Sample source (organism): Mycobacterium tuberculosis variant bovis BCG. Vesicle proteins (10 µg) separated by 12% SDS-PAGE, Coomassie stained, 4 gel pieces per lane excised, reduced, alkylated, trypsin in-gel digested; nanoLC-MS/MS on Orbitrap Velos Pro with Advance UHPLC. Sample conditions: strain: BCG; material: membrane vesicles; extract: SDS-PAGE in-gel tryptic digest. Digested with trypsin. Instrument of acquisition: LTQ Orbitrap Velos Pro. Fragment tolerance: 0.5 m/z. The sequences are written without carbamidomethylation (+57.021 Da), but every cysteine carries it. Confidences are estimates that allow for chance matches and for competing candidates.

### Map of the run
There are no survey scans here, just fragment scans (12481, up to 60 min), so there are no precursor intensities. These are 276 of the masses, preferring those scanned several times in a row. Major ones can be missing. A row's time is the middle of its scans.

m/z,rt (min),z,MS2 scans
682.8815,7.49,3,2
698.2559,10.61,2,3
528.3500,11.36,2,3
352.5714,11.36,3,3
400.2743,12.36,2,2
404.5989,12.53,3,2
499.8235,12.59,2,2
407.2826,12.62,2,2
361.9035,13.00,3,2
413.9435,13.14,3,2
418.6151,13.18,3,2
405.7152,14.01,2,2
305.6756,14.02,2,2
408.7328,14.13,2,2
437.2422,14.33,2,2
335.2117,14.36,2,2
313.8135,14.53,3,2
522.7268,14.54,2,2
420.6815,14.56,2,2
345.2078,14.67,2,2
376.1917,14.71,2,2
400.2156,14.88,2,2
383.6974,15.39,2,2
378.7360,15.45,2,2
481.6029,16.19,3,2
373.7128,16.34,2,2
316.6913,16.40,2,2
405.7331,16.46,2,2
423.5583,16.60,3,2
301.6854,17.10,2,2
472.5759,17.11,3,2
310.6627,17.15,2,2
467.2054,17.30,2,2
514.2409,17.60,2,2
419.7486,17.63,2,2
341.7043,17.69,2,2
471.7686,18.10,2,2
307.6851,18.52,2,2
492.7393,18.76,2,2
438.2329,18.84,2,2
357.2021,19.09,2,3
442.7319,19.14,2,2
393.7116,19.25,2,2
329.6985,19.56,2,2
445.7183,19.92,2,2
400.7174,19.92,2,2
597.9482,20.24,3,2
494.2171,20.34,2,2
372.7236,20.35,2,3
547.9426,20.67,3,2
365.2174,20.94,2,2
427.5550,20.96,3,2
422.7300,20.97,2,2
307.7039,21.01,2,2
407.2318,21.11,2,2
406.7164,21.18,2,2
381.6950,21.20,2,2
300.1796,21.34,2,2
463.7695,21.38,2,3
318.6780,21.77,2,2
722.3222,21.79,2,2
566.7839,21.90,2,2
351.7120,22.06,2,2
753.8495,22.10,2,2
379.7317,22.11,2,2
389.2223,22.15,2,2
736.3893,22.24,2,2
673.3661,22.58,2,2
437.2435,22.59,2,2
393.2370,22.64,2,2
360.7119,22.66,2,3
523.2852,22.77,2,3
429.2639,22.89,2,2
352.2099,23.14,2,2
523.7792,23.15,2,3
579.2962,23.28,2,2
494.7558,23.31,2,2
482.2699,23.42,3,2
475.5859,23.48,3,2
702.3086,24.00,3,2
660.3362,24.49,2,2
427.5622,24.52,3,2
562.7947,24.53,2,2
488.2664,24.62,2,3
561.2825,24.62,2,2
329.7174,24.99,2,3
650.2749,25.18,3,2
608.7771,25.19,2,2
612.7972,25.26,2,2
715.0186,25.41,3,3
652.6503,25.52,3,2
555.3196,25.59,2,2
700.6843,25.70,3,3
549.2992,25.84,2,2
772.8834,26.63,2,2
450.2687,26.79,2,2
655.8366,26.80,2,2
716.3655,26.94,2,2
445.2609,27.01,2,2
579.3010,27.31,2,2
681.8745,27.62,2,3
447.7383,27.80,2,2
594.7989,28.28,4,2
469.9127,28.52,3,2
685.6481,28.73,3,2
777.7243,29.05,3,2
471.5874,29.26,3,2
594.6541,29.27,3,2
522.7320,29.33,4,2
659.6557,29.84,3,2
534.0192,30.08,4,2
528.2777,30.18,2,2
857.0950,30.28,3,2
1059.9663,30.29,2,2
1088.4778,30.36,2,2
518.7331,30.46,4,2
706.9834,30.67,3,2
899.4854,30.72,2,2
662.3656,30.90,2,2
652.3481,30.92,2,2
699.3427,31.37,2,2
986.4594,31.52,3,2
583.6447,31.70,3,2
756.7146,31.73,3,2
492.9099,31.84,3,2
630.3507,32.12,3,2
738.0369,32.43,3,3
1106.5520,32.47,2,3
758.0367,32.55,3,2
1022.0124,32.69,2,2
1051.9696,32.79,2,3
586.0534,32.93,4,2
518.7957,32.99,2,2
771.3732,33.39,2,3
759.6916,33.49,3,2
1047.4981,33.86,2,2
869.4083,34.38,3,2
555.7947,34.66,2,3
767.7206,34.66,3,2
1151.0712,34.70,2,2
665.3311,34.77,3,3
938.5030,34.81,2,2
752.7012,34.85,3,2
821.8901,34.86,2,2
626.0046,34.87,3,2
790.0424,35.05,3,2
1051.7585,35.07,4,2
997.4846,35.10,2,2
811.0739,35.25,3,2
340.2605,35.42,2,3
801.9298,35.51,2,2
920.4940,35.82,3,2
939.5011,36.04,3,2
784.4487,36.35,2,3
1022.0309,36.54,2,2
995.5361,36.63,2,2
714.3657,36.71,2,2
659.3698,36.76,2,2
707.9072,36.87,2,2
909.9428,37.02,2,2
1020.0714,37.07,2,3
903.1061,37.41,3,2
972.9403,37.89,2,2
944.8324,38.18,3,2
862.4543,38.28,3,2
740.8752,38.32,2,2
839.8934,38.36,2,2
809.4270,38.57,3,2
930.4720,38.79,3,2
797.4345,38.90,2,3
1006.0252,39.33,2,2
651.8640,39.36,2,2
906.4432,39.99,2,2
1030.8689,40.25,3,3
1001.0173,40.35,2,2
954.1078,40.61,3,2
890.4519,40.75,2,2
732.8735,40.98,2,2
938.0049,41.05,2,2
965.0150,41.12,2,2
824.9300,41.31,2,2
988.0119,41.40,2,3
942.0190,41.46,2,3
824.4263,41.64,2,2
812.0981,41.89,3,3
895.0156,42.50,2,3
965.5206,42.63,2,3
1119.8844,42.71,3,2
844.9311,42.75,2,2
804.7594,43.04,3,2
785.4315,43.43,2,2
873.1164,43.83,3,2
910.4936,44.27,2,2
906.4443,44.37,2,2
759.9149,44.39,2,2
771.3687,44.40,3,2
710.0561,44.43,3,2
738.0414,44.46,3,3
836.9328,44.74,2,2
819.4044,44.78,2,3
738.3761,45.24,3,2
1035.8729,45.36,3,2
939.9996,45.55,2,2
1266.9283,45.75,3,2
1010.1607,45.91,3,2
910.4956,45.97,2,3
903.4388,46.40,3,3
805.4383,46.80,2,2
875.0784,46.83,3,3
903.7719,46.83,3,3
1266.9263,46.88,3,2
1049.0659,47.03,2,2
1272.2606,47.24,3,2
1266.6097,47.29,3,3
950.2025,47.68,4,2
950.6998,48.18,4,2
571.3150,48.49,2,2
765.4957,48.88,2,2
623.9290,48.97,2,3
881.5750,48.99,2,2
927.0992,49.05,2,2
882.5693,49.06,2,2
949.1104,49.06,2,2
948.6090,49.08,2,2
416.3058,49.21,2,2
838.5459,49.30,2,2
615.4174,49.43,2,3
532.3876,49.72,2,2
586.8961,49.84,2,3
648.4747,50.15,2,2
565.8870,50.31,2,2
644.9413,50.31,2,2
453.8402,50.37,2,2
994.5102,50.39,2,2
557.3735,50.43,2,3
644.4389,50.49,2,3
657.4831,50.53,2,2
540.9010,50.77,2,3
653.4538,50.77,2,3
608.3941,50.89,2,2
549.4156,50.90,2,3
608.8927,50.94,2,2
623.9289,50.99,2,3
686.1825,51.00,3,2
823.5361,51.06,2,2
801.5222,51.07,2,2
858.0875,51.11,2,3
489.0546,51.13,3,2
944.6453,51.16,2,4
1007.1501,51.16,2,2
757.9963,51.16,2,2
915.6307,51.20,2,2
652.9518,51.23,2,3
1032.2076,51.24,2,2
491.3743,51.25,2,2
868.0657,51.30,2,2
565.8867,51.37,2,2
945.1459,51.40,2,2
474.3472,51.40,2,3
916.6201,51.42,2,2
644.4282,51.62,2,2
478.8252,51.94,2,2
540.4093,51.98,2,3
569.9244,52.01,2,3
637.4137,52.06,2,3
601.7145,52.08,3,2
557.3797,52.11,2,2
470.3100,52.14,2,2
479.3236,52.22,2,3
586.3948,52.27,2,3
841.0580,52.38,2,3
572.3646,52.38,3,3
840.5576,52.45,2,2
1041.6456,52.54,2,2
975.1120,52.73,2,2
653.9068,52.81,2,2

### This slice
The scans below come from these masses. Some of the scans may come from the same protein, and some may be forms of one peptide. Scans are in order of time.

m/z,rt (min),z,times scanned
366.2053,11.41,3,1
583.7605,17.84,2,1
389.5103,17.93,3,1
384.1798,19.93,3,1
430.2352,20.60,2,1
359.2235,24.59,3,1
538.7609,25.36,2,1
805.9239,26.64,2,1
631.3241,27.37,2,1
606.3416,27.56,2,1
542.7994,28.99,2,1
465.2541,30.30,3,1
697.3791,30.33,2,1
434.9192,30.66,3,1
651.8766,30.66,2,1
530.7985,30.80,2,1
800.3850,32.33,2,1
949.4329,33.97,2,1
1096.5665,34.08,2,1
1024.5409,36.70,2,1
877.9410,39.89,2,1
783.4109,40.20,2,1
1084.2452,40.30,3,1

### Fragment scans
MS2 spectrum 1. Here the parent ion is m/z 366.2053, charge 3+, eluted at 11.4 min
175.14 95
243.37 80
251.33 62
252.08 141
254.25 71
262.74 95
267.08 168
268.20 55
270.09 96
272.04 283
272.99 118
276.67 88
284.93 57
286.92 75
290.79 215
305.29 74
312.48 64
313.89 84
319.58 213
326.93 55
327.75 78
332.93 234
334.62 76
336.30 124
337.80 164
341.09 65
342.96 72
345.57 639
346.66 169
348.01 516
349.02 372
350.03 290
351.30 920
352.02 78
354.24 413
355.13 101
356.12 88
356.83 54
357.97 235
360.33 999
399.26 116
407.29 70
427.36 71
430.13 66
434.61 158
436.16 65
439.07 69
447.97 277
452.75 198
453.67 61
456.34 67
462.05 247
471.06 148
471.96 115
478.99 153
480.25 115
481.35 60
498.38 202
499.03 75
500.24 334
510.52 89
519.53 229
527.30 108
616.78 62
Annotation: no ion series assigned
Call: unknown

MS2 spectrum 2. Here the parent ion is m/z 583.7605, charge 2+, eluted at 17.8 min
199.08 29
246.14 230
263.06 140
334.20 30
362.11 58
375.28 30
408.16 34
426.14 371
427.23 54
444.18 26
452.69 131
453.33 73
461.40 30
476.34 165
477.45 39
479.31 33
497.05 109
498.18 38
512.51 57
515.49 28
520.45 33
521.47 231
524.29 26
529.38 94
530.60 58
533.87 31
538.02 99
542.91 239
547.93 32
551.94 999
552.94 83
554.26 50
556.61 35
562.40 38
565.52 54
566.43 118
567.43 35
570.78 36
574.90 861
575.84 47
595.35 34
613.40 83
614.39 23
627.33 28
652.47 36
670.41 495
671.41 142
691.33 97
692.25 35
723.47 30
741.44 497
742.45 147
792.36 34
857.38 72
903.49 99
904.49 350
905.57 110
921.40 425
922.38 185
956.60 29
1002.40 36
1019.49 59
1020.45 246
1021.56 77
Annotation:
y2 +VK	246.14
y3 +E	375.28
y4 +T	476.34
y5 +H	613.40
y6 +G	670.41
y7 +A	741.44
y8 +Y	904.49
y9 +D	1019.49
b2 +M[Oxidation]D	263.06
b3 +Y	426.14
b5 +AG	554.26
b6 +H	691.33
b7 +T	792.36
b8 +E	921.40
b9 +V	1020.45
y5-H2O	595.35
y6-H2O	652.47
y7-H2O	723.47
b3-H2O	408.16
b4-H2O	479.31
parent-H2O^2	574.90
b3+i	427.23
y4+i	477.45
y5+i	614.39
y6+i	671.41
b6+i	692.25
y7+i	742.45
y8+i	905.57
b8+i	922.38
b9+i	1021.56
Call: M[Oxidation]DYAGHTEVK, 99%
Protein: Probable arabinosyltransferase A (embA, P9WNL9)

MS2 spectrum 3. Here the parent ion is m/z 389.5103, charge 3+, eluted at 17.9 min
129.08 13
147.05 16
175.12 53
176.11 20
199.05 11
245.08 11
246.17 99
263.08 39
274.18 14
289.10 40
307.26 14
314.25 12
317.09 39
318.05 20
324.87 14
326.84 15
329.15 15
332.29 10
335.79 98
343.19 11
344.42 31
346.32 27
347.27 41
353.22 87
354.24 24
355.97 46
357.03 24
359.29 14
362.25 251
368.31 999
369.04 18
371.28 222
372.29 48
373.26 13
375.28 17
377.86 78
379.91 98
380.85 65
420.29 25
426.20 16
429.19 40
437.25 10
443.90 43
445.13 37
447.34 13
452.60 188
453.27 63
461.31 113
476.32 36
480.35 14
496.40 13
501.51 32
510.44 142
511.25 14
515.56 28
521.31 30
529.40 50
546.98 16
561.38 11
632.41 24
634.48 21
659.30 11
Same neutral mass as scan 2, at another charge and at about the same time. Recurring here: scan 2's b2, y2 and y4.
Annotation:
y2 +VK	246.17
y4 +TE	476.32
y6^2 +GH	335.79
y7^2 +A	371.28
y9^2 +DY	510.44
b2 +M[Oxidation]D	263.08
b6^2	346.32
b8^2 +TE	461.31
y7-H2O^2	362.25
y8^2 or b8-H2O^2	452.60
Call: M[Oxidation]DYAGHTEVK, 99%
Protein: Probable arabinosyltransferase A (embA, P9WNL9)

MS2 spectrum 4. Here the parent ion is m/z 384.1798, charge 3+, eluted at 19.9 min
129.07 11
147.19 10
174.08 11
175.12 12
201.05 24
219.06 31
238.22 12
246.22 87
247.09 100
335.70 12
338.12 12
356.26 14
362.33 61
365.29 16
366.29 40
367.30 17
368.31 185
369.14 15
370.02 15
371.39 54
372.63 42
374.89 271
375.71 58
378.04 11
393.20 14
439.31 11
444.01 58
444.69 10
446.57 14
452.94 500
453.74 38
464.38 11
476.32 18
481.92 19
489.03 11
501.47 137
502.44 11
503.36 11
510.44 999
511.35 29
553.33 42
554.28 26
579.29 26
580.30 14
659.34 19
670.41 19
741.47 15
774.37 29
Compared with scan 3, the neutral mass is about 15.99 Da lighter. Shared peaks include that scan's y2, y7^2 and y9^2. Shifted by that mass: that scan's b2 to 247.09.
Annotation:
y2 +VK	246.22
y7^2	371.39
y8^2 +Y	452.94
y9^2 +D	510.44
b2 +MD	247.09
y7-H2O^2	362.33
y9-H2O^2	501.47
a2	219.06
Call: MDYAGHTEVK, 99%
Protein: Probable arabinosyltransferase A (embA, P9WNL9)

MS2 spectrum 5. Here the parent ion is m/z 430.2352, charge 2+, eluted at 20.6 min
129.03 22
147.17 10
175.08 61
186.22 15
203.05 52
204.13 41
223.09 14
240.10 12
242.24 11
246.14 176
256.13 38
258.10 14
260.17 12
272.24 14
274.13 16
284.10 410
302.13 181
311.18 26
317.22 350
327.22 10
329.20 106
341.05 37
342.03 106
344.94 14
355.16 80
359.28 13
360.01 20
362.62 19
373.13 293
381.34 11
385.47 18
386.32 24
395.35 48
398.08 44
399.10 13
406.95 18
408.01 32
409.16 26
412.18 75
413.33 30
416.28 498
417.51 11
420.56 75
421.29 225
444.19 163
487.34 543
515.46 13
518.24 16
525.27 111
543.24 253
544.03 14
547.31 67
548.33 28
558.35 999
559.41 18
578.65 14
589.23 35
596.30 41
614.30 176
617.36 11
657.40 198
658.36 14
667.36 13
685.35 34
Annotation:
y2 +AR	246.14
y3 +A	317.22
y4 +V	416.28
y5 +A	487.34
y6 +A	558.35
y7 +V	657.40
y7^2	329.20
b2 +DS	203.05
b3 +V	302.13
b4 +A	373.13
b5 +A	444.19
b6 +V	543.24
b7 +A	614.30
b8 +A	685.35
b3-H2O	284.10
b4-H2O	355.16
b6-H2O	525.27
b7-H2O	596.30
parent-H2O^2	421.29
y6+i	559.41
y7+i	658.36
Call: DSVAAVAAR, 99%
Protein: Probable arabinosyltransferase A (embA, P9WNL9)

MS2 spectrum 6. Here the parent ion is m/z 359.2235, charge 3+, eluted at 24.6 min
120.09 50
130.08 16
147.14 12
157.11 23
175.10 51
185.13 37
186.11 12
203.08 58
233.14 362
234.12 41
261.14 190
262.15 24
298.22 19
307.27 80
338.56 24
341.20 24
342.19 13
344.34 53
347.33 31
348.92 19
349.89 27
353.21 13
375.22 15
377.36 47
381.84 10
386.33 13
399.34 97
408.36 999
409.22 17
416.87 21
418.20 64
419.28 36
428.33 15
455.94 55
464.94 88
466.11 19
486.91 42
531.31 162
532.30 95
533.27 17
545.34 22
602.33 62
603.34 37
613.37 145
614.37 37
Annotation: no ion series assigned
Call: no confident match

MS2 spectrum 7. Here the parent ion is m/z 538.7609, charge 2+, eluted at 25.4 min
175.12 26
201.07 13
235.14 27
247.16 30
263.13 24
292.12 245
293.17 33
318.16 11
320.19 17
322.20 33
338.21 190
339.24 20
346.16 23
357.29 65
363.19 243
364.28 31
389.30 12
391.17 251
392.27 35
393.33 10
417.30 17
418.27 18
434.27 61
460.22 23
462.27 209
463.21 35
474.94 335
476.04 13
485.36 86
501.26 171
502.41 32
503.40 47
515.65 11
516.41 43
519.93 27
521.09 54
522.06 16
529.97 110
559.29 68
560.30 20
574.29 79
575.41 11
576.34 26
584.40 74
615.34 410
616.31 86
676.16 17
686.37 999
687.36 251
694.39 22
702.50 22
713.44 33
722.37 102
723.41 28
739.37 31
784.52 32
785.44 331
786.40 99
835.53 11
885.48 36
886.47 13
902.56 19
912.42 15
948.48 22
Annotation:
y1 +R	175.12
y2 +Y	338.21
y3 +Y	501.26
y4 +N	615.34
y5 +A	686.37
y6 +V	785.44
y7 +Y	948.48
y7^2	474.94
y8^2 +G	503.40
b3 +AGY	292.12
b4 +V	391.17
b5 +A	462.27
b6 +N	576.34
b7 +Y	739.37
b6-NH3	559.29
b7-NH3	722.37
b8-NH3	885.48
a4	363.19
a5	434.27
parent-H2O^2	529.97
b4+i	392.27
b5+i	463.21
y3+i	502.41
b6-NH3+i	560.30
y4+i	616.31
y5+i	687.36
b7-NH3+i	723.41
y6+i	786.40
b8-NH3+i	886.47
Call: AGYVANYYR, 99%
Protein: Probable arabinosyltransferase A (embA, P9WNL9)

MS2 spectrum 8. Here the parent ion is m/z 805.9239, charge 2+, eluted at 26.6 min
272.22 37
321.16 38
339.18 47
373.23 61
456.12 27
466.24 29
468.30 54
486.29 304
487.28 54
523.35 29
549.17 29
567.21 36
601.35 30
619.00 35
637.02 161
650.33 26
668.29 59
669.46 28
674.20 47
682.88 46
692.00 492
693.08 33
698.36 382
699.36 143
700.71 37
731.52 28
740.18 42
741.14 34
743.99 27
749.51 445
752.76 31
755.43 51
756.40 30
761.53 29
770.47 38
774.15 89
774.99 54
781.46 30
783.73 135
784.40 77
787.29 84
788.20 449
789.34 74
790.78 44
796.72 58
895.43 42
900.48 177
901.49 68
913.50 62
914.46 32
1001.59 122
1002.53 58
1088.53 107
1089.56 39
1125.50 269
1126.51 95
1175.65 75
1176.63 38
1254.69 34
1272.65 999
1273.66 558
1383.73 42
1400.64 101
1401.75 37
Annotation:
y2 +PR	272.22
y3 +T	373.23
y4 +L	486.29
y5 +D	601.35
y6 +P	698.36
y8 +TT	900.48
y9 +T	1001.59
y10 +S	1088.53
y11 +S	1175.65
y12 +P	1272.65
y12^2	637.02
y13 +Q	1400.64
y14^2 +P	749.51
b3 +LPQ	339.18
b5 +PS	523.35
b9	913.50
b11 +PD	1125.50
y4-H2O	468.30
y7-H2O	781.46
y12-H2O	1254.69
y13-NH3	1383.73
y13-H2O^2	692.00
b3-H2O	321.16
b9-H2O	895.43
a8	784.40
y4+i	487.28
y6+i	699.36
y8+i	901.49
b9+i	914.46
y9+i	1002.53
y10+i	1089.56
b11+i	1126.51
y11+i	1176.63
y12+i	1273.66
y13+i	1401.75
Call: LPQPSSTTTPDLTPR, 99%
Protein: Protein DipZ (dipZ, P9WG63)

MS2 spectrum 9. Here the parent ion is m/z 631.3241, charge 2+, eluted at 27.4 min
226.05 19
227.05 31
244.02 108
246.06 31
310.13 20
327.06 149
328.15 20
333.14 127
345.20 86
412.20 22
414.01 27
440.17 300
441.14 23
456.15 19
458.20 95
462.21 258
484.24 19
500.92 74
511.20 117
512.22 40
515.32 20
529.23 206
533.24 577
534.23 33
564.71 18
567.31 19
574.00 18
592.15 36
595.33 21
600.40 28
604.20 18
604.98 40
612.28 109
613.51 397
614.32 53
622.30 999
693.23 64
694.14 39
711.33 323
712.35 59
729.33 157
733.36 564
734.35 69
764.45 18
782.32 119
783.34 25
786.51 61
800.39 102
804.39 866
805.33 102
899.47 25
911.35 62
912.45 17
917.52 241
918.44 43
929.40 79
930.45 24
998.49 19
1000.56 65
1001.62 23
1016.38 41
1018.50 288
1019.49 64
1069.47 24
Annotation:
y2 +AR	246.06
y3 +S	333.14
y4 +E	462.21
y5 +A	533.24
y7 +TV	733.36
y8 +A	804.39
y9 +L	917.52
y10 +T	1018.50
b2 +DQ	244.02
b3 +T	345.20
b4 +L	458.20
b5 +A	529.23
b7 +TV	729.33
b8 +A	800.39
b9 +E	929.40
b10 +S	1016.38
y5-H2O	515.32
y9-H2O	899.47
y10-H2O	1000.56
b2-H2O	226.05
b2-NH3	227.05
b3-H2O	327.06
b4-H2O	440.17
b5-H2O	511.20
b6-H2O	612.28
b7-H2O	711.33
b8-H2O	782.32
b9-H2O	911.35
b10-H2O	998.49
b11-H2O	1069.47
parent-H2O^2	622.30
y5+i	534.23
y7+i	734.35
y8+i	805.33
y9+i	918.44
b9+i	930.45
y10-H2O+i	1001.62
y10+i	1019.49
Call: DQTLATVAESAR, 99%
Protein: Probable arabinosyltransferase A (embA, P9WNL9)

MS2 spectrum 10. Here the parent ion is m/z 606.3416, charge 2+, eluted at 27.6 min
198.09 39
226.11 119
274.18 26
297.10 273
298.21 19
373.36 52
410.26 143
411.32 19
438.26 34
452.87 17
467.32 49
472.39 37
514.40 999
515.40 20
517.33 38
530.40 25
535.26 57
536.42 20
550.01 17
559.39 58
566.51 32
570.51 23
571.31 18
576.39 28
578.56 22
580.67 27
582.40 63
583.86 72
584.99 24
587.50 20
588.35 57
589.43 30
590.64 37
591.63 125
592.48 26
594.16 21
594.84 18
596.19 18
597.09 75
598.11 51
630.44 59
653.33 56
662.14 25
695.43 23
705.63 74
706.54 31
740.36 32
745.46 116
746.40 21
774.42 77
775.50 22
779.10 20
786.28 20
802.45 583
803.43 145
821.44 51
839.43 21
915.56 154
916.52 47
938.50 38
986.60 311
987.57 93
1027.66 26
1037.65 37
Annotation:
y5	517.33
y8 +GLS	774.42
y11 +PGV	1027.66
y11^2	514.40
b5	438.26
b8 +GLS	695.43
b12	1037.65
a5	410.26
a6	467.32
y8+i	775.50
Call: LAPGVGLSGAVDR, 60%; anything else, 40%
Protein: Probable glycerophosphodiester phosphodiesterase 2 (glpQ2, O07244), if the peptide is right

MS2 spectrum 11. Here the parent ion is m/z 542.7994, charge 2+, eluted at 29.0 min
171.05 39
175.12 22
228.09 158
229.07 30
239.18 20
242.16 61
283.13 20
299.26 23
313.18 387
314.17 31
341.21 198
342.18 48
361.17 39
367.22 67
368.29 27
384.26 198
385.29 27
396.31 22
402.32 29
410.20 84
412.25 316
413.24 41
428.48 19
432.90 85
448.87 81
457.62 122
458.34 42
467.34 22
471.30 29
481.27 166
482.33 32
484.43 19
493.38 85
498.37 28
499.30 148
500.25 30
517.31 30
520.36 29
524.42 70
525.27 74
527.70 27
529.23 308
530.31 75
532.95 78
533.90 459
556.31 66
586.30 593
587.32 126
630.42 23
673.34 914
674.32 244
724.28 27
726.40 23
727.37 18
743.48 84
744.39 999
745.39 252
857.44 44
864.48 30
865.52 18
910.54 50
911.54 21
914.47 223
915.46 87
Annotation:
y1 +R	175.12
y2 +W	361.17
y4 +PA	529.23
y5 +G	586.30
y6 +S	673.34
y7 +A	744.39
y8 +L	857.44
y9 +G	914.47
y9^2	457.62
y10^2 +A	493.38
b2 +VA	171.05
b3 +G	228.09
b4 +L	341.21
b5 +A	412.25
b6 +S	499.30
b7 +G	556.31
b9 +PA	724.28
b10 +W	910.54
y7-H2O	726.40
y9-H2O^2	448.87
b6-H2O	481.27
a4	313.18
a5	384.26
a6	471.30
parent-H2O^2	533.90
b5+i	413.24
b6-H2O+i	482.33
b6+i	500.25
y4+i	530.31
y5+i	587.32
y6+i	674.32
y7+i	745.39
b10+i	911.54
y9+i	915.46
Call: VAGLASGPAWR, 99%
Protein: Probable arabinosyltransferase A (embA, P9WNL9)

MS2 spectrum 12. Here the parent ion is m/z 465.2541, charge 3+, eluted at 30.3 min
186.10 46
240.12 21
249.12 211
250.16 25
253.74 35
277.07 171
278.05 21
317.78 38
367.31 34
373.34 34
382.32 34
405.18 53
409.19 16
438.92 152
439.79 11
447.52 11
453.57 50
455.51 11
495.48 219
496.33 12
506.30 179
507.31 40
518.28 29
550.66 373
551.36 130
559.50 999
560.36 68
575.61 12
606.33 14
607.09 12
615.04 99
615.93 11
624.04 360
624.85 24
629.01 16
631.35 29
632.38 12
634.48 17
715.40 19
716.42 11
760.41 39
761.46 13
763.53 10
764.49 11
Annotation:
y4	506.30
y4^2	253.74
y5^2 +K	317.78
y6^2 +E	382.32
y7^2 +L	438.92
y8^2 +L	495.48
y9^2 +Q	559.50
y10^2 +E	624.04
b2 +FE	277.07
b3 +Q	405.18
b4 +L	518.28
b5 +L	631.35
b6 +E	760.41
y10-H2O^2	615.04
a2	249.12
y4+i	507.31
b5+i	632.38
b6+i	761.46
Call: FEQLLEKPFSR, 99%
Protein: Protein DipZ (dipZ, P9WG63)

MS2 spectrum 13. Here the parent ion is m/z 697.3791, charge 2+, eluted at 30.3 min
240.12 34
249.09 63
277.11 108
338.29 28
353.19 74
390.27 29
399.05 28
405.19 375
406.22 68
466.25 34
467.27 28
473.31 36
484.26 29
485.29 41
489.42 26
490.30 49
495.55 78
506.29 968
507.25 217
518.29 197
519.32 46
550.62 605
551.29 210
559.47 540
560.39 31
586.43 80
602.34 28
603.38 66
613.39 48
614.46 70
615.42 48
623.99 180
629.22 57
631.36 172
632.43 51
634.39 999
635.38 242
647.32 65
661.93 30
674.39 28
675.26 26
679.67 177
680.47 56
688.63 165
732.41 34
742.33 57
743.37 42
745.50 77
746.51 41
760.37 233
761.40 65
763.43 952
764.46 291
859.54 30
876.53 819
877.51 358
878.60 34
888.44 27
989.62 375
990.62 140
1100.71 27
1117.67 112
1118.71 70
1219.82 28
Same neutral mass as scan 12, at another charge and at about the same time. The peaks in common include that scan's b2, b3, b4, b5, b6, y4, y9^2 and y10^2.
Annotation:
y4	506.29
y5 +K	634.39
y6 +E	763.43
y7 +L	876.53
y8 +L	989.62
y9 +Q	1117.67
y9^2	559.47
y10^2 +E	623.99
b2 +FE	277.11
b3 +Q	405.19
b4 +L	518.29
b5 +L	631.36
b6 +E	760.37
b7 +K	888.44
y6-H2O	745.50
y7-NH3	859.54
y9-NH3	1100.71
b5-H2O	613.39
b6-H2O	742.33
a2	249.09
a4	490.30
a5	603.38
a6	732.41
parent-H2O^2	688.63
b3+i	406.22
y4+i	507.25
b4+i	519.32
b5+i	632.43
y5+i	635.38
y6-H2O+i	746.51
b6+i	761.40
y6+i	764.46
y7+i	877.51
y8+i	990.62
y9+i	1118.71
Call: FEQLLEKPFSR, 99%
Protein: Protein DipZ (dipZ, P9WG63)

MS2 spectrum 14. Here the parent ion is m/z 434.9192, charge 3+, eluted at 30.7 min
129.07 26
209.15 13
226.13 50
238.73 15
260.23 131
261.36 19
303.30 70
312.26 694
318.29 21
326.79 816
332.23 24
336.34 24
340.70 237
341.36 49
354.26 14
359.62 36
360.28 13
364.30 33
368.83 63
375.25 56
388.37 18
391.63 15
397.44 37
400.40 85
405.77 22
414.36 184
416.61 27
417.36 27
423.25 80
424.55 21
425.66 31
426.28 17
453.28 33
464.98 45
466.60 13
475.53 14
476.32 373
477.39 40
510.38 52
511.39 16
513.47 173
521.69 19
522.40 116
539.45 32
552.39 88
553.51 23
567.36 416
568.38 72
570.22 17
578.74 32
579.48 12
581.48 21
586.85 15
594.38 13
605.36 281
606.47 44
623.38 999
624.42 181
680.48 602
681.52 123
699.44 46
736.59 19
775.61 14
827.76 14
Annotation:
y2 +LK	260.23
y3 +D	375.25
y4 +T	476.32
y5 +F	623.38
y5^2	312.26
y6^2 +I	368.83
y7^2 +G	397.44
y10^2 +QVG	539.45
b2 +KP	226.13
b4 +QV	453.28
b5 +G	510.38
b6 +G	567.36
b7 +I	680.48
b7^2	340.70
b8^2 +F	414.36
b9^2 +T	464.98
b10^2 +D	522.40
y5-H2O	605.36
b10-H2O^2	513.47
y4+i	477.39
b5+i	511.39
b6+i	568.38
y5-H2O+i	606.47
y5+i	624.42
b7+i	681.52
Call: KPQVGGIFTDLK, 99%
Protein: Probable arabinosyltransferase A (embA, P9WNL9)

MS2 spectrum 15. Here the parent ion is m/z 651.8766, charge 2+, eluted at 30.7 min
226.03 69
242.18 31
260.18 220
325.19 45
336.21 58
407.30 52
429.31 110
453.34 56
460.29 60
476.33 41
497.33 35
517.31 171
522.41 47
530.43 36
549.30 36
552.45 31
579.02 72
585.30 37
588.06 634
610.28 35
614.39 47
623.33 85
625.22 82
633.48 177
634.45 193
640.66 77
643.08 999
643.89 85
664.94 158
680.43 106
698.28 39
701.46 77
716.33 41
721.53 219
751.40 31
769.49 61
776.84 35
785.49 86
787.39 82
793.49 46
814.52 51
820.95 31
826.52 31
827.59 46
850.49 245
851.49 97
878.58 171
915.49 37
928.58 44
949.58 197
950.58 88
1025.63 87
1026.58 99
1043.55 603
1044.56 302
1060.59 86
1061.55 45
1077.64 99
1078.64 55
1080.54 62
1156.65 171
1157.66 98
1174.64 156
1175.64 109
Same neutral mass as scan 14, at another charge and at about the same time. Recurring here: scan 14's b2, b4, b7, y2, y4 and y5.
Annotation:
y2 +LK	260.18
y4 +TD	476.33
y5 +F	623.33
y7 +GI	793.49
y8 +G	850.49
y9 +V	949.58
y10 +Q	1077.64
y11 +P	1174.64
y11^2	588.06
b2 +KP	226.03
b4 +QV	453.34
b7 +GGI	680.43
b8 +F	827.59
b9 +T	928.58
b10 +D	1043.55
b11 +L	1156.65
y2-H2O	242.18
y10-NH3	1060.59
b3-H2O	336.21
b6-H2O	549.30
b10-H2O	1025.63
b10-NH3	1026.58
parent-H2O^2	643.08
y8+i	851.49
y9+i	950.58
b10+i	1044.56
y10-NH3+i	1061.55
y10+i	1078.64
y11+i	1175.64
Call: KPQVGGIFTDLK, 99%
Protein: Probable arabinosyltransferase A (embA, P9WNL9)

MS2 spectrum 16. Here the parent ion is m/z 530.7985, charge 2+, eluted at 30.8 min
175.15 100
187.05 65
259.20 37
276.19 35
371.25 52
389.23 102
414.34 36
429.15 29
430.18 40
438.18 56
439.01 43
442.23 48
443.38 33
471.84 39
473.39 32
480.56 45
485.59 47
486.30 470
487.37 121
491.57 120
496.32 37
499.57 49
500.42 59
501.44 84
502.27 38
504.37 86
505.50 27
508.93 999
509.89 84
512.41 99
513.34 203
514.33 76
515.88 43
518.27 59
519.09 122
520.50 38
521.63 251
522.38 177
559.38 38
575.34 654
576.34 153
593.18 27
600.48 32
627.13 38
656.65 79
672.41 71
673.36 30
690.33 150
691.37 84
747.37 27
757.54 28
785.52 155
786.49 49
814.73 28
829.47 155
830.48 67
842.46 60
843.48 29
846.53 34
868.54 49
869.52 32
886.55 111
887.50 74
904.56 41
Annotation:
y1 +R	175.15
y2 +T	276.19
y3 +L	389.23
y4 +W	575.34
y5 +D	690.33
y6 +R	846.53
b4	486.30
b6 +WL	785.52
b7 +T	886.55
y2-NH3	259.20
y6-NH3	829.47
b7-H2O	868.54
parent-H2O^2	521.63
b4+i	487.37
y4+i	576.34
y5+i	691.37
b6+i	786.49
y6-NH3+i	830.48
b7+i	887.50
Call: TLRDWLTR, 99%
Protein: Probable arabinosyltransferase A (embA, P9WNL9)

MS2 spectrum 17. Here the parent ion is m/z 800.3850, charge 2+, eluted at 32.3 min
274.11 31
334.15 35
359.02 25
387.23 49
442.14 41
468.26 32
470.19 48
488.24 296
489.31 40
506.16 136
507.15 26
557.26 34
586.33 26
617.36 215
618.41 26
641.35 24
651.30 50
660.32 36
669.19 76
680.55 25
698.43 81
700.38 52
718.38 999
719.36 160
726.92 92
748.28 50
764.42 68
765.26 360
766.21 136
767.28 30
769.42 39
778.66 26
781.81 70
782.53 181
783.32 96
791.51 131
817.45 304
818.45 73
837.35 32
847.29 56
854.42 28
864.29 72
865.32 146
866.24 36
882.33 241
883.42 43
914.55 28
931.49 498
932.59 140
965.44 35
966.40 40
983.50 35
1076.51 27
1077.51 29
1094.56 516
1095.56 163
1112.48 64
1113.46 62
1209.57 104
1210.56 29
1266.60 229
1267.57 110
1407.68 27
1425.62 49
Annotation:
y2 +VR	274.11
y3 +L	387.23
y5 +ET	617.36
y6 +T	718.38
y7 +V	817.45
y8 +N	931.49
y9 +Y	1094.56
y10 +D	1209.57
y11 +G	1266.60
y12^2 +E	698.43
y13^2 +G	726.92
b3 +FGE	334.15
b5 +GD	506.16
b6 +Y	669.19
b8 +NV	882.33
b9 +T	983.50
b10 +E	1112.48
b13 +TLV	1425.62
y4-H2O	470.19
y6-H2O	700.38
y8-NH3	914.55
y9-H2O	1076.51
y9-NH3	1077.51
b6-H2O	651.30
b7-H2O	765.26
b8-H2O	864.29
b8-NH3	865.32
b9-H2O	965.44
b9-NH3	966.40
b13-H2O	1407.68
a6	641.35
a8	854.42
y4 or b5-H2O	488.24
parent-H2O^2	791.51
b5+i	507.15
y5+i	618.41
y6+i	719.36
y7+i	818.45
b8-NH3+i	866.24
b8+i	883.42
y8+i	932.59
y9+i	1095.56
y10+i	1210.56
y11+i	1267.57
Call: FGEGDYNVTETLVR, 99%
Protein: Protein DipZ (dipZ, P9WG63)

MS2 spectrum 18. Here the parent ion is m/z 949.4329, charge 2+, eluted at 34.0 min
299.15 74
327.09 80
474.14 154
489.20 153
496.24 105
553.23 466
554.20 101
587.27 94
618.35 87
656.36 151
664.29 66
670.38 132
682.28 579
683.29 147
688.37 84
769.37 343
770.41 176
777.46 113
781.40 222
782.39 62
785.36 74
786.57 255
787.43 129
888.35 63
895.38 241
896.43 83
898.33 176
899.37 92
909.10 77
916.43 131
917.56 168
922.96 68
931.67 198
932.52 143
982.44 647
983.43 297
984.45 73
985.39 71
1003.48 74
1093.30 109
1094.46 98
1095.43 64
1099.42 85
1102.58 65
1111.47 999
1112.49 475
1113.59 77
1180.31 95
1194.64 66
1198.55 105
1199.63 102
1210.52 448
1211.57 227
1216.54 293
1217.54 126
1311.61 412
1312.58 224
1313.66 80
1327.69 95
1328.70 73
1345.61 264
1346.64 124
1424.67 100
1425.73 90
Annotation:
y4	496.24
y5 +G	553.23
y6 +E	682.28
y7 +V	781.40
y8 +N	895.38
y9 +S	982.44
y10 +E	1111.47
y11 +V	1210.52
y12 +T	1311.61
y12^2	656.36
y13 +L	1424.67
y14^2 +F	786.57
b2 +YY	327.09
b3 +F	474.14
b4 +L	587.27
b5 +T	688.37
b6 +V	787.43
b7 +E	916.43
b8 +S	1003.48
b10 +NV	1216.54
b11 +E	1345.61
y6-H2O	664.29
b5-H2O	670.38
b6-H2O	769.37
b7-H2O	898.33
b9-H2O	1099.42
b10-H2O	1198.55
b11-H2O	1327.69
a2	299.15
a7	888.35
y5+i	554.20
y6+i	683.29
b6-H2O+i	770.41
y7+i	782.39
y8+i	896.43
b7-H2O+i	899.37
y9+i	983.43
y10+i	1112.49
y11+i	1211.57
b10+i	1217.54
y12+i	1312.58
b11+i	1346.64
y13+i	1425.73
Call: YYFLTVESNVEGSM[Oxidation]SR, 99%
Protein: Probable arabinosyltransferase A (embA, P9WNL9)

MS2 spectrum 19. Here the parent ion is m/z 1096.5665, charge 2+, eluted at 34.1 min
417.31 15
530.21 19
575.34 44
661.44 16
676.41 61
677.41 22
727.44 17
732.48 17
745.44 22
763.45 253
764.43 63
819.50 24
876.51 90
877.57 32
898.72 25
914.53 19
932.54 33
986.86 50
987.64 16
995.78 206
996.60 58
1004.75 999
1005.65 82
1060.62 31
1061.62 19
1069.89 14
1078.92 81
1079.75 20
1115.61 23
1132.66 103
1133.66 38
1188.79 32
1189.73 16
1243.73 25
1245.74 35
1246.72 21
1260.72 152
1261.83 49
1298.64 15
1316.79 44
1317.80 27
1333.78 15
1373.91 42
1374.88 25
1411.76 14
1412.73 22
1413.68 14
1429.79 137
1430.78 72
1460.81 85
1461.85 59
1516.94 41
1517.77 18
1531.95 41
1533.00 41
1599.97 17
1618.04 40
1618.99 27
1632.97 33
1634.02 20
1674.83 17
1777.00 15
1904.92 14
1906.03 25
Annotation:
y3 +EIR	417.31
y5 +GT	575.34
y6 +T	676.41
y7 +S	763.45
y8 +I	876.51
y10 +QQ	1132.66
y11 +Q	1260.72
y12 +L	1373.91
y13 +S	1460.81
y14 +A	1531.95
y15 +T	1632.97
y16^2 +Y	898.72
b8	819.50
b9 +L	932.54
b10 +Q	1060.62
b11 +Q	1188.79
b12 +Q	1316.79
b13 +I	1429.79
b14 +S	1516.94
b15 +T	1618.04
y7-H2O	745.44
y10-NH3	1115.61
y11-NH3	1243.73
y18-H2O^2	995.78
b9-H2O	914.53
b13-H2O	1411.76
b13-NH3	1412.73
y18^2 or y9	1004.75
y6+i	677.41
y7+i	764.43
y8+i	877.57
b10+i	1061.62
y10+i	1133.66
b11+i	1189.73
y11+i	1261.83
b12+i	1317.80
y12+i	1374.88
b13-NH3+i	1413.68
b13+i	1430.78
y13+i	1461.85
b14+i	1517.77
y14+i	1533.00
b15+i	1618.99
y15+i	1634.02
Call: AIPDYTASLQQQISTGTEIR, 99%
Protein: Protein DipZ (dipZ, P9WG63)

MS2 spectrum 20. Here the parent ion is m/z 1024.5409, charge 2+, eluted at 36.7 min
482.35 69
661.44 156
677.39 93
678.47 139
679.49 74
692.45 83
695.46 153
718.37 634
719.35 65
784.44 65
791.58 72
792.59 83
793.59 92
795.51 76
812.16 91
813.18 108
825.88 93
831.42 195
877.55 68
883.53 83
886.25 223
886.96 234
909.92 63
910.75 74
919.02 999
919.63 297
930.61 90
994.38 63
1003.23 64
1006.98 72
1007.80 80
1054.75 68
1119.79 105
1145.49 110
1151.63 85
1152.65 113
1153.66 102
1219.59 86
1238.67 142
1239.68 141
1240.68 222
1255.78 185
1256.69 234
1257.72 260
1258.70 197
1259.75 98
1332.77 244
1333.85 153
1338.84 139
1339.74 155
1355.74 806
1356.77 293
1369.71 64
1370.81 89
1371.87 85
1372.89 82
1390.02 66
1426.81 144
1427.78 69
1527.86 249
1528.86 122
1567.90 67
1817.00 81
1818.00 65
Annotation: no ion series assigned
Call: unknown

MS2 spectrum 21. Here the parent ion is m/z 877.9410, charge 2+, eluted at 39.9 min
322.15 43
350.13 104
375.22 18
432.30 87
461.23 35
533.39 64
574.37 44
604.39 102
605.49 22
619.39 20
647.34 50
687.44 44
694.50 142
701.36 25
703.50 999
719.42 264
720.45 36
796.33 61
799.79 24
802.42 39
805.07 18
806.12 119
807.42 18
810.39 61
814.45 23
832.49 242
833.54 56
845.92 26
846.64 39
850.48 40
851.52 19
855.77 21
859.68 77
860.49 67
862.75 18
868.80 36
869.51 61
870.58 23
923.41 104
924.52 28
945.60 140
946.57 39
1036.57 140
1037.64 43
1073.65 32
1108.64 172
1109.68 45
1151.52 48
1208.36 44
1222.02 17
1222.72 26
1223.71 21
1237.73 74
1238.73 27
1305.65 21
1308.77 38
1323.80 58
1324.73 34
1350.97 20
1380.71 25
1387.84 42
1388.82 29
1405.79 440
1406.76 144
Annotation:
y3 +TVR	375.22
y4 +G	432.30
y5 +T	533.39
y6 +A	604.39
y7 +D	719.42
y8 +I	832.49
y9 +L	945.60
y10 +Y	1108.64
y11 +E	1237.73
y12 +A	1308.77
y13 +P	1405.79
y13^2	703.50
b2 +YW	350.13
b5 +PAE	647.34
b6 +Y	810.39
b7 +L	923.41
b8 +I	1036.57
b9 +D	1151.52
b10 +A	1222.72
b11 +T	1323.80
b12 +G	1380.71
y7-H2O	701.36
y8-H2O	814.45
y13-H2O	1387.84
y13-H2O^2	694.50
b11-H2O	1305.65
a2	322.15
y6+i	605.49
y7+i	720.45
y8+i	833.54
b7+i	924.52
y9+i	946.57
b8+i	1037.64
y10+i	1109.68
b10+i	1223.71
y11+i	1238.73
b11+i	1324.73
y13+i	1406.76
Call: YWPAEYLIDATGTVR, 99%
Protein: Protein DipZ (dipZ, P9WG63)

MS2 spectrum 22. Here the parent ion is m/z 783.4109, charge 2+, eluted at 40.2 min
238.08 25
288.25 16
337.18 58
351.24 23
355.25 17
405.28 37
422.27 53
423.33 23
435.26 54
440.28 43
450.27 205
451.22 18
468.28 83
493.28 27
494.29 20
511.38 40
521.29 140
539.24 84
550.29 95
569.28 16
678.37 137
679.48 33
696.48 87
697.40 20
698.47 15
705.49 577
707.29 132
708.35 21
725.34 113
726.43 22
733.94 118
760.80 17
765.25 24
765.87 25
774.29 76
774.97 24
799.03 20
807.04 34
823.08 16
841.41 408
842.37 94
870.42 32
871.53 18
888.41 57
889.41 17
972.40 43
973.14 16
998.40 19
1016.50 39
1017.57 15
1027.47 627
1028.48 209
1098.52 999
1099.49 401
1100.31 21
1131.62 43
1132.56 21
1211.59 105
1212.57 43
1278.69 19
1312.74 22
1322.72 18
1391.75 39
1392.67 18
Annotation:
y2 +LR	288.25
y3 +F	435.26
y4 +D	550.29
y5 +Q	678.37
y6 +Y	841.41
y7 +W	1027.47
y8 +A	1098.52
y9 +I	1211.59
y10 +T	1312.74
y11^2 +P	705.49
y12^2 +G	733.94
b5	468.28
b6 +A	539.24
b7 +W	725.34
b8 +Y	888.41
b9 +Q	1016.50
b10 +D	1131.62
b11 +F	1278.69
y11-H2O^2	696.48
b4-H2O	337.18
b5-H2O	450.27
b6-H2O	521.29
b7-H2O	707.29
b8-H2O	870.42
a5	440.28
a6	511.38
parent-H2O^2	774.29
b5-H2O+i	451.22
y5+i	679.48
b7-H2O+i	708.35
b7+i	726.43
y6+i	842.37
b8-H2O+i	871.53
b8+i	889.41
b9+i	1017.57
y7+i	1028.48
y8+i	1099.49
b10+i	1132.56
y9+i	1212.57
Call: VGPTIAWYQDFLR, 99%
Protein: Probable arabinosyltransferase A (embA, P9WNL9)

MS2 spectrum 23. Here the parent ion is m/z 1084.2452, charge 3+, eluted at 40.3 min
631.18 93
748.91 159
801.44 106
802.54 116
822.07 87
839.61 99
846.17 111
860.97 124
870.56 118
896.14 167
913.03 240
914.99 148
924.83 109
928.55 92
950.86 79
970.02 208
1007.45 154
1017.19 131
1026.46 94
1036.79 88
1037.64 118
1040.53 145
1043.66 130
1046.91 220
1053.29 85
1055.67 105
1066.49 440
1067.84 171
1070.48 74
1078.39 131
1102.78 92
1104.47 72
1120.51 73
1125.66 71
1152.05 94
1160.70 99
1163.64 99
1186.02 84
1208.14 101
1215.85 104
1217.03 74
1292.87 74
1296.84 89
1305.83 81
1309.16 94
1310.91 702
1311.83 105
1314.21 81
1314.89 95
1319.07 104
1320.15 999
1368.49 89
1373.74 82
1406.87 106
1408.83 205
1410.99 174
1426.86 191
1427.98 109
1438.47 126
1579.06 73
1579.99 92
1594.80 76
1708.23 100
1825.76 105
Annotation:
y9	801.44
y12 +STL	1102.78
y13 +L	1215.85
y14 +V	1314.89
y21^2	970.02
y23^2 +AT	1055.67
y28^2	1320.15
b8	870.56
b14	1426.86
b16 +PA	1594.80
y28-H2O^2	1310.91
b14-H2O	1408.83
b22-H2O^2	1066.49
y15-NH3 or y30-H2O^2	1410.99
parent-H2O^3	1078.39
y13+i	1217.03
Call: ALDISIPCSAIATLPAN[Deamidated]GGLVLSTLPAGGVDTGK, 85%; anything else, 15%
Protein: Probable arabinosyltransferase A (embA, P9WNL9)

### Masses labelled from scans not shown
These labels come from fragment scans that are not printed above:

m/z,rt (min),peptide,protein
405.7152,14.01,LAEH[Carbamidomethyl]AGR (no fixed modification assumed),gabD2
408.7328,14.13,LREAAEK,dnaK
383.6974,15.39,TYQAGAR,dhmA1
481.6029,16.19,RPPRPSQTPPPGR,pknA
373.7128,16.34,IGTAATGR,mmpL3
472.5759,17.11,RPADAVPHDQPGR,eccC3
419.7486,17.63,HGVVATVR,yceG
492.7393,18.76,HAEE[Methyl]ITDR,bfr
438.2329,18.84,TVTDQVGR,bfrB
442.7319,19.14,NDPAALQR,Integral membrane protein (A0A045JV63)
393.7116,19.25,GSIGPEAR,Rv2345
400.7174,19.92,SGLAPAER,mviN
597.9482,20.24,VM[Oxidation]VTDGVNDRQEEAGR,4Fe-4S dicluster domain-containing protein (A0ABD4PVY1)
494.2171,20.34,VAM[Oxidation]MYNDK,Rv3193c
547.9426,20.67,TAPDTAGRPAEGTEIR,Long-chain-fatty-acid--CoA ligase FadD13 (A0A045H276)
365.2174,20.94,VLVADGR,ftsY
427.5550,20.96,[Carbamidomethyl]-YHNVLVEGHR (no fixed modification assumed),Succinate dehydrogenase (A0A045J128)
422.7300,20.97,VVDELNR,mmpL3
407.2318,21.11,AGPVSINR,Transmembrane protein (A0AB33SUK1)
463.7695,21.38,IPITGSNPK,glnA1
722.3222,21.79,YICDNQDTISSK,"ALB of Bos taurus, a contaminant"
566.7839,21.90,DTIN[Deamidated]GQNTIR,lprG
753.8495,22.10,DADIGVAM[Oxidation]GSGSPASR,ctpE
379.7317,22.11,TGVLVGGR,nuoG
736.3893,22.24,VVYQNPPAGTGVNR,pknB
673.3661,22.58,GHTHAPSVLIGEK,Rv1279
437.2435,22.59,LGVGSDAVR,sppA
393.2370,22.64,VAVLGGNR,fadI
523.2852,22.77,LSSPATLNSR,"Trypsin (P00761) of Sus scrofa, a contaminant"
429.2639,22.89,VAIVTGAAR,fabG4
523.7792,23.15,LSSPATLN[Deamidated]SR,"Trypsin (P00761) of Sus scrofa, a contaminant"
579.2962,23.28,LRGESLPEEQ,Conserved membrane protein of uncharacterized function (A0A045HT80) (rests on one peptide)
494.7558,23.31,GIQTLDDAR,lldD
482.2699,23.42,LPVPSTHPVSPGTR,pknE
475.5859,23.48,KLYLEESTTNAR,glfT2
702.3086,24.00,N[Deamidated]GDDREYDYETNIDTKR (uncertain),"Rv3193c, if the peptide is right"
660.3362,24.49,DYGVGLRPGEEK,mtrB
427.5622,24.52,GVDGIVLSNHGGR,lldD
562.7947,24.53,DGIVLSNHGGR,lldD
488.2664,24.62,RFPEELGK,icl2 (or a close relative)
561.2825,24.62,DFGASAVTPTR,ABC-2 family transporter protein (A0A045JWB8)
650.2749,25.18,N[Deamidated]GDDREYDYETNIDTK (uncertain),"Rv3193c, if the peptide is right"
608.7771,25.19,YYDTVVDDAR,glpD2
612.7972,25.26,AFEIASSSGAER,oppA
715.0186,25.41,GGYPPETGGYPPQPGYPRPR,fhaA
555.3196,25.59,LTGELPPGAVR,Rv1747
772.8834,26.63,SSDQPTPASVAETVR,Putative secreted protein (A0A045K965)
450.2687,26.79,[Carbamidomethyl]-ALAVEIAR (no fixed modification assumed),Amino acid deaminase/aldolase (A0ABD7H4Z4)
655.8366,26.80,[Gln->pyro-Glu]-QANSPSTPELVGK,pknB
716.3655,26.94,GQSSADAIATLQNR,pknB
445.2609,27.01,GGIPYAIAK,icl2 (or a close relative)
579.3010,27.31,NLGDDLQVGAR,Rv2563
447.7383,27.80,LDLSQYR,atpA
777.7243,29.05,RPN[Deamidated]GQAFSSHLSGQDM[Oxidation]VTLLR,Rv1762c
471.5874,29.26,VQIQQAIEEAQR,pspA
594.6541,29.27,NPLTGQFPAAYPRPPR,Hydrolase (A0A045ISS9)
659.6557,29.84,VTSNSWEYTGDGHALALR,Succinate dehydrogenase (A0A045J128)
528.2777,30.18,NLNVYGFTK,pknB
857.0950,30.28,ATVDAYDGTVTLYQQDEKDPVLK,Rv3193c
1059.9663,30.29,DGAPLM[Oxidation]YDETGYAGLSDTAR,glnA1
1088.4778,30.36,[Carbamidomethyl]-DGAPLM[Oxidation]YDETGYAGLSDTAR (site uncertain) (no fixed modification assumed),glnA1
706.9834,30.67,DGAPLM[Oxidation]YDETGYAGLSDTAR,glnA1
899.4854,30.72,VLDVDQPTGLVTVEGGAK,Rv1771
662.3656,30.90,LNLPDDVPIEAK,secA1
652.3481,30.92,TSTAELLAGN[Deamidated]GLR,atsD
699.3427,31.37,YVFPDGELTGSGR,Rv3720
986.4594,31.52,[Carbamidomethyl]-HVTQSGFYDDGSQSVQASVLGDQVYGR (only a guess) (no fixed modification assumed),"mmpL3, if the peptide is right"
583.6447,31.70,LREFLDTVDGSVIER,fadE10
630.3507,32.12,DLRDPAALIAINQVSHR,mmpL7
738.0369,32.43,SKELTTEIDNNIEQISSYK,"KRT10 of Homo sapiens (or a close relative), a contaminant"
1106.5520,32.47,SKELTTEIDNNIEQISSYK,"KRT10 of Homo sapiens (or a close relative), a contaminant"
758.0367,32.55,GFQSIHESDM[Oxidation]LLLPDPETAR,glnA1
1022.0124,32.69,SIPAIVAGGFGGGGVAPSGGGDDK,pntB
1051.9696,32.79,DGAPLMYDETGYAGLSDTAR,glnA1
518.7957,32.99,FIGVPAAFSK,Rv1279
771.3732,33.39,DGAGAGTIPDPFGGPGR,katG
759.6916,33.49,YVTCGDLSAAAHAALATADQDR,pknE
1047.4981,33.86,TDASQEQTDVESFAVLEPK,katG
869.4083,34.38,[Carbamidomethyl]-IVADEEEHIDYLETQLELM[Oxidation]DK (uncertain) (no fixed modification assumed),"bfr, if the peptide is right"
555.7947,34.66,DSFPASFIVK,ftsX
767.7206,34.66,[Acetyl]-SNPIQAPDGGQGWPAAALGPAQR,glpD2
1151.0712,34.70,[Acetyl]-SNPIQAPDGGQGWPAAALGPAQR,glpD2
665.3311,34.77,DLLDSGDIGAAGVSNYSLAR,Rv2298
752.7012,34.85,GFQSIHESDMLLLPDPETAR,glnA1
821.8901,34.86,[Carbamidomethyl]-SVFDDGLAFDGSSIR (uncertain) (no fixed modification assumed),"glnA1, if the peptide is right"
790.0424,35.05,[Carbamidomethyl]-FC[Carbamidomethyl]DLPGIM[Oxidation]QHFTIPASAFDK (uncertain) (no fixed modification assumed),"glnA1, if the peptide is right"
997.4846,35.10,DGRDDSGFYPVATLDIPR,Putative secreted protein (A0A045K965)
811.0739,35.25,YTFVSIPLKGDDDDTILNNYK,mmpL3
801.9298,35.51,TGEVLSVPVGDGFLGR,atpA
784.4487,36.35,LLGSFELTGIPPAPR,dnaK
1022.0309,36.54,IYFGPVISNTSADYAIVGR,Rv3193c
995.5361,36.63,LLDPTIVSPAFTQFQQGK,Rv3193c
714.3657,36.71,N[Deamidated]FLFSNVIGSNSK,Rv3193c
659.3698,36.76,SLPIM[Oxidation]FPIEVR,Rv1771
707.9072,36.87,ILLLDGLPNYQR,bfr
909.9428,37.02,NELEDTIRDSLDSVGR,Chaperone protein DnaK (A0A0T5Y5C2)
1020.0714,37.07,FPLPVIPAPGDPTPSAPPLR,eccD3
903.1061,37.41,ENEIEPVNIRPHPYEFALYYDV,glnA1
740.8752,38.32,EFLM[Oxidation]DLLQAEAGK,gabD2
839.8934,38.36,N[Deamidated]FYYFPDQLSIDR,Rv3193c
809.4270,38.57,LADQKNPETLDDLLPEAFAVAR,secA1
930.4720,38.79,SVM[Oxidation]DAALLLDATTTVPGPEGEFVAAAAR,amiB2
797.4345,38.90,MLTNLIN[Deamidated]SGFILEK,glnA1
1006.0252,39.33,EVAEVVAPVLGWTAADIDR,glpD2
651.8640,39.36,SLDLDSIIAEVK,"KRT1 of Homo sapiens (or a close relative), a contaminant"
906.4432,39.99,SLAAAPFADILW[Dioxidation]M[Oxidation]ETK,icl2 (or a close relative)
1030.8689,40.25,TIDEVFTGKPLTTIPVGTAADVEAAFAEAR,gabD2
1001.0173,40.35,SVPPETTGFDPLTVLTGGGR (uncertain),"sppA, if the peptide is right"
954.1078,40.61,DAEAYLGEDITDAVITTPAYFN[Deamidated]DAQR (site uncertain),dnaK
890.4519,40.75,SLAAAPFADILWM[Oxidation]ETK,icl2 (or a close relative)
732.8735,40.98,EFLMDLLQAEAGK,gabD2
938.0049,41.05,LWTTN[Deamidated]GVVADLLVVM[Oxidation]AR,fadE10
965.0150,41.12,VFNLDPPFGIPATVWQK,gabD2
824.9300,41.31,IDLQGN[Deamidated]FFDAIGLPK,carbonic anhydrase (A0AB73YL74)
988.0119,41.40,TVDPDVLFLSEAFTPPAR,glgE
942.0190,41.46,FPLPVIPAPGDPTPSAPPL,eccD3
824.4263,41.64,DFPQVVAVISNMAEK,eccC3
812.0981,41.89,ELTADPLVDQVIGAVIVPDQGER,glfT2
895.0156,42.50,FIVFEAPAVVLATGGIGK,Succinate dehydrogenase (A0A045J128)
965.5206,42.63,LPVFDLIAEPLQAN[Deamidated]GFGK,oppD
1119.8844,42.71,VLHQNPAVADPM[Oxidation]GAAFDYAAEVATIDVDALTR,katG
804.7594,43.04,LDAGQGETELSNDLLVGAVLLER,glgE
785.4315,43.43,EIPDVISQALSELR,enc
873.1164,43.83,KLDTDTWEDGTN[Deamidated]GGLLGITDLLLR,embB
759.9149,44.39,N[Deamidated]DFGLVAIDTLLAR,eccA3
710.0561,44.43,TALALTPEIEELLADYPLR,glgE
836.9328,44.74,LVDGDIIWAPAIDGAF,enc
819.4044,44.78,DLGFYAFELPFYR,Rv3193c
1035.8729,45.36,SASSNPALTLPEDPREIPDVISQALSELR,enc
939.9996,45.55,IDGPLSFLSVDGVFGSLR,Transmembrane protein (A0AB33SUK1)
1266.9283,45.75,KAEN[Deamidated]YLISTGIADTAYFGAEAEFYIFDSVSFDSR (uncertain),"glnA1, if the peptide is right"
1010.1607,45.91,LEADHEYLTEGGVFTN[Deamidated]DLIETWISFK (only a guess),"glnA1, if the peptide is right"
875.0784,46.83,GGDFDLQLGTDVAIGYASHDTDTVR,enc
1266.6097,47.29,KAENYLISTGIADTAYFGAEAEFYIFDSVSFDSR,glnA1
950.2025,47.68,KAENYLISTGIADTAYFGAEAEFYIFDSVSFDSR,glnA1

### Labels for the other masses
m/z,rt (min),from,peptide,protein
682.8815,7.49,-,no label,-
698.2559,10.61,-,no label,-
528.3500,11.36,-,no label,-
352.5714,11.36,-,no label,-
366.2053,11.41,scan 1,no label,-
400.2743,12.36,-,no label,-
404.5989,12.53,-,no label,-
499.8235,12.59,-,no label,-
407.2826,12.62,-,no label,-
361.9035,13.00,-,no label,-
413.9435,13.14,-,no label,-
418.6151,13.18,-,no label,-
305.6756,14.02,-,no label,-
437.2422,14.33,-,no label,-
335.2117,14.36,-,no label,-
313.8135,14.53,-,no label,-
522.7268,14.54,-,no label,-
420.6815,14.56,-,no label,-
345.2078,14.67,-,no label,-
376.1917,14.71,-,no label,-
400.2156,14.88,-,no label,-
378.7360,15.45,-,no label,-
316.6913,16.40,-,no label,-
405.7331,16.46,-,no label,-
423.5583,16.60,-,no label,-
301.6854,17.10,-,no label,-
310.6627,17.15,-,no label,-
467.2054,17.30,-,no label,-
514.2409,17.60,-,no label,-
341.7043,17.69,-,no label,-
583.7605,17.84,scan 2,M[Oxidation]DYAGHTEVK,embA
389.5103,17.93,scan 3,M[Oxidation]DYAGHTEVK,embA
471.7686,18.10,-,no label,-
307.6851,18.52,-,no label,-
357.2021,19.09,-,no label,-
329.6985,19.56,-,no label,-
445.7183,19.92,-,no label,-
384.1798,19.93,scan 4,MDYAGHTEVK,embA
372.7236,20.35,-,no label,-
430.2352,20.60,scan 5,DSVAAVAAR,embA
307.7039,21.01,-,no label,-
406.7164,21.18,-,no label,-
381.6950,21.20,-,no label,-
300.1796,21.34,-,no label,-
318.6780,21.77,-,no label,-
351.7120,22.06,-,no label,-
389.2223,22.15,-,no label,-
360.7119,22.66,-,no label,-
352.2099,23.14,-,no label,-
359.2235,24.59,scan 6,no label,-
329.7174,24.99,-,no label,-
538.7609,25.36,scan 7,AGYVANYYR,embA
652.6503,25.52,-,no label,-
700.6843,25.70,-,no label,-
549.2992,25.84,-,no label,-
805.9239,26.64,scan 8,LPQPSSTTTPDLTPR,dipZ
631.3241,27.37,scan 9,DQTLATVAESAR,embA
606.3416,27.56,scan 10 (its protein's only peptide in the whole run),LAPGVGLSGAVDR (uncertain),"glpQ2, if the peptide is right (rests on one peptide)"
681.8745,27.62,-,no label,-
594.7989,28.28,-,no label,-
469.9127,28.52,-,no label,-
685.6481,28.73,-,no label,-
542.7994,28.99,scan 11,VAGLASGPAWR,embA
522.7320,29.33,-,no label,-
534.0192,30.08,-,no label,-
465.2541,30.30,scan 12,FEQLLEKPFSR,dipZ
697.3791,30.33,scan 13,FEQLLEKPFSR,dipZ
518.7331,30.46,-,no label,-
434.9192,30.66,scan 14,KPQVGGIFTDLK,embA
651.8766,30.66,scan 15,KPQVGGIFTDLK,embA
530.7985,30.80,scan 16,TLRDWLTR,embA
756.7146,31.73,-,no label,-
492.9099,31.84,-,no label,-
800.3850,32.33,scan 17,FGEGDYNVTETLVR,dipZ
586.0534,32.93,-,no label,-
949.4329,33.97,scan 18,YYFLTVESNVEGSM[Oxidation]SR,embA
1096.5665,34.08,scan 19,AIPDYTASLQQQISTGTEIR,dipZ
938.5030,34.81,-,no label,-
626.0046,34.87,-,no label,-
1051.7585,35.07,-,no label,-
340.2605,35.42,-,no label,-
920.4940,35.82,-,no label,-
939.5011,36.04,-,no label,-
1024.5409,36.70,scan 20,no label,-
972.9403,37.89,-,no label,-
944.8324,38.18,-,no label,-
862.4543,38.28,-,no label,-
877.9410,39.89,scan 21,YWPAEYLIDATGTVR,dipZ
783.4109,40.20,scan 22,VGPTIAWYQDFLR,embA
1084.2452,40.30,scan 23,ALDISIPCSAIATLPAN[Deamidated]GGLVLSTLPAGGVDTGK,embA
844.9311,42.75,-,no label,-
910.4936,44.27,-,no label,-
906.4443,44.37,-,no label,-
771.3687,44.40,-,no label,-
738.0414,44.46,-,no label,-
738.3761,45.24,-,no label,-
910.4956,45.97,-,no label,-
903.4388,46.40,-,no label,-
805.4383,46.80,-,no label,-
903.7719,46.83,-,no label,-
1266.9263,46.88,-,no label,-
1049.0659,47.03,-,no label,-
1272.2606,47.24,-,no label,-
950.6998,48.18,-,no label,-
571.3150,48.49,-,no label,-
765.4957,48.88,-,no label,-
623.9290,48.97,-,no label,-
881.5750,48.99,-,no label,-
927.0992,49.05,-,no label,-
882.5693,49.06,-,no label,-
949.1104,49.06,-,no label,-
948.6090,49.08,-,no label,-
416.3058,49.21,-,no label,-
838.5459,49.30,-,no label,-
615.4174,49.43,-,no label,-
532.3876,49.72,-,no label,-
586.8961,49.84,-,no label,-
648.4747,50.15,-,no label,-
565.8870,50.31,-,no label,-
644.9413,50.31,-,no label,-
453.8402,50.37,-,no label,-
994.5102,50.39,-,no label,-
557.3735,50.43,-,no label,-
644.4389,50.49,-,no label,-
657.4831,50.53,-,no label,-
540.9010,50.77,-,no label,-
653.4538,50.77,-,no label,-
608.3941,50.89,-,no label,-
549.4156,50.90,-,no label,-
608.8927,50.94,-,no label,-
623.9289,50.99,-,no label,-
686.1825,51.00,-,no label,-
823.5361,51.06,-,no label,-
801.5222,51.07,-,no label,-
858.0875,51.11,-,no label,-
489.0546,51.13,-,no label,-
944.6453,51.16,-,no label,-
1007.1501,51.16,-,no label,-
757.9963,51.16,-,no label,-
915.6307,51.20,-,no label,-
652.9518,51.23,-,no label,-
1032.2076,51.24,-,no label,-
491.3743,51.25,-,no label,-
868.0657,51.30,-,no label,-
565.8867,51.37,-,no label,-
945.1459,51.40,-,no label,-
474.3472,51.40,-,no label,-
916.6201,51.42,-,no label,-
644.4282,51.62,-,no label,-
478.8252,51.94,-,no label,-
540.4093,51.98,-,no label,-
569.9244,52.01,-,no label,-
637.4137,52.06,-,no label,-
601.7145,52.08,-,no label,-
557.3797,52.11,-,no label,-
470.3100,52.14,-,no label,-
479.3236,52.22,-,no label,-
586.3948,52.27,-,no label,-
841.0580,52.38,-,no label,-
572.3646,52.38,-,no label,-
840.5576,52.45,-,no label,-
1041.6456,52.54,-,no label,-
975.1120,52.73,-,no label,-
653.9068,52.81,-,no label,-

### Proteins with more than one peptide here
- Scans 2, 3, 4, 5, 7, 9, 11, 14, 15, 16, 18, 22 and 23: 10 peptides of Probable arabinosyltransferase A (embA, P9WNL9). These scans cover residues 69-102, 120-128, 167-178, 232-239, 287-295, 473-484, 489-517, 541-551 and 668-677 of its 1094 residues.
- Scans 8, 12, 13, 17, 19 and 21: 5 peptides of Protein DipZ (dipZ, P9WG63). These scans cover residues 227-237, 349-368, 507-521, 525-538 and 550-564 of its 695 residues.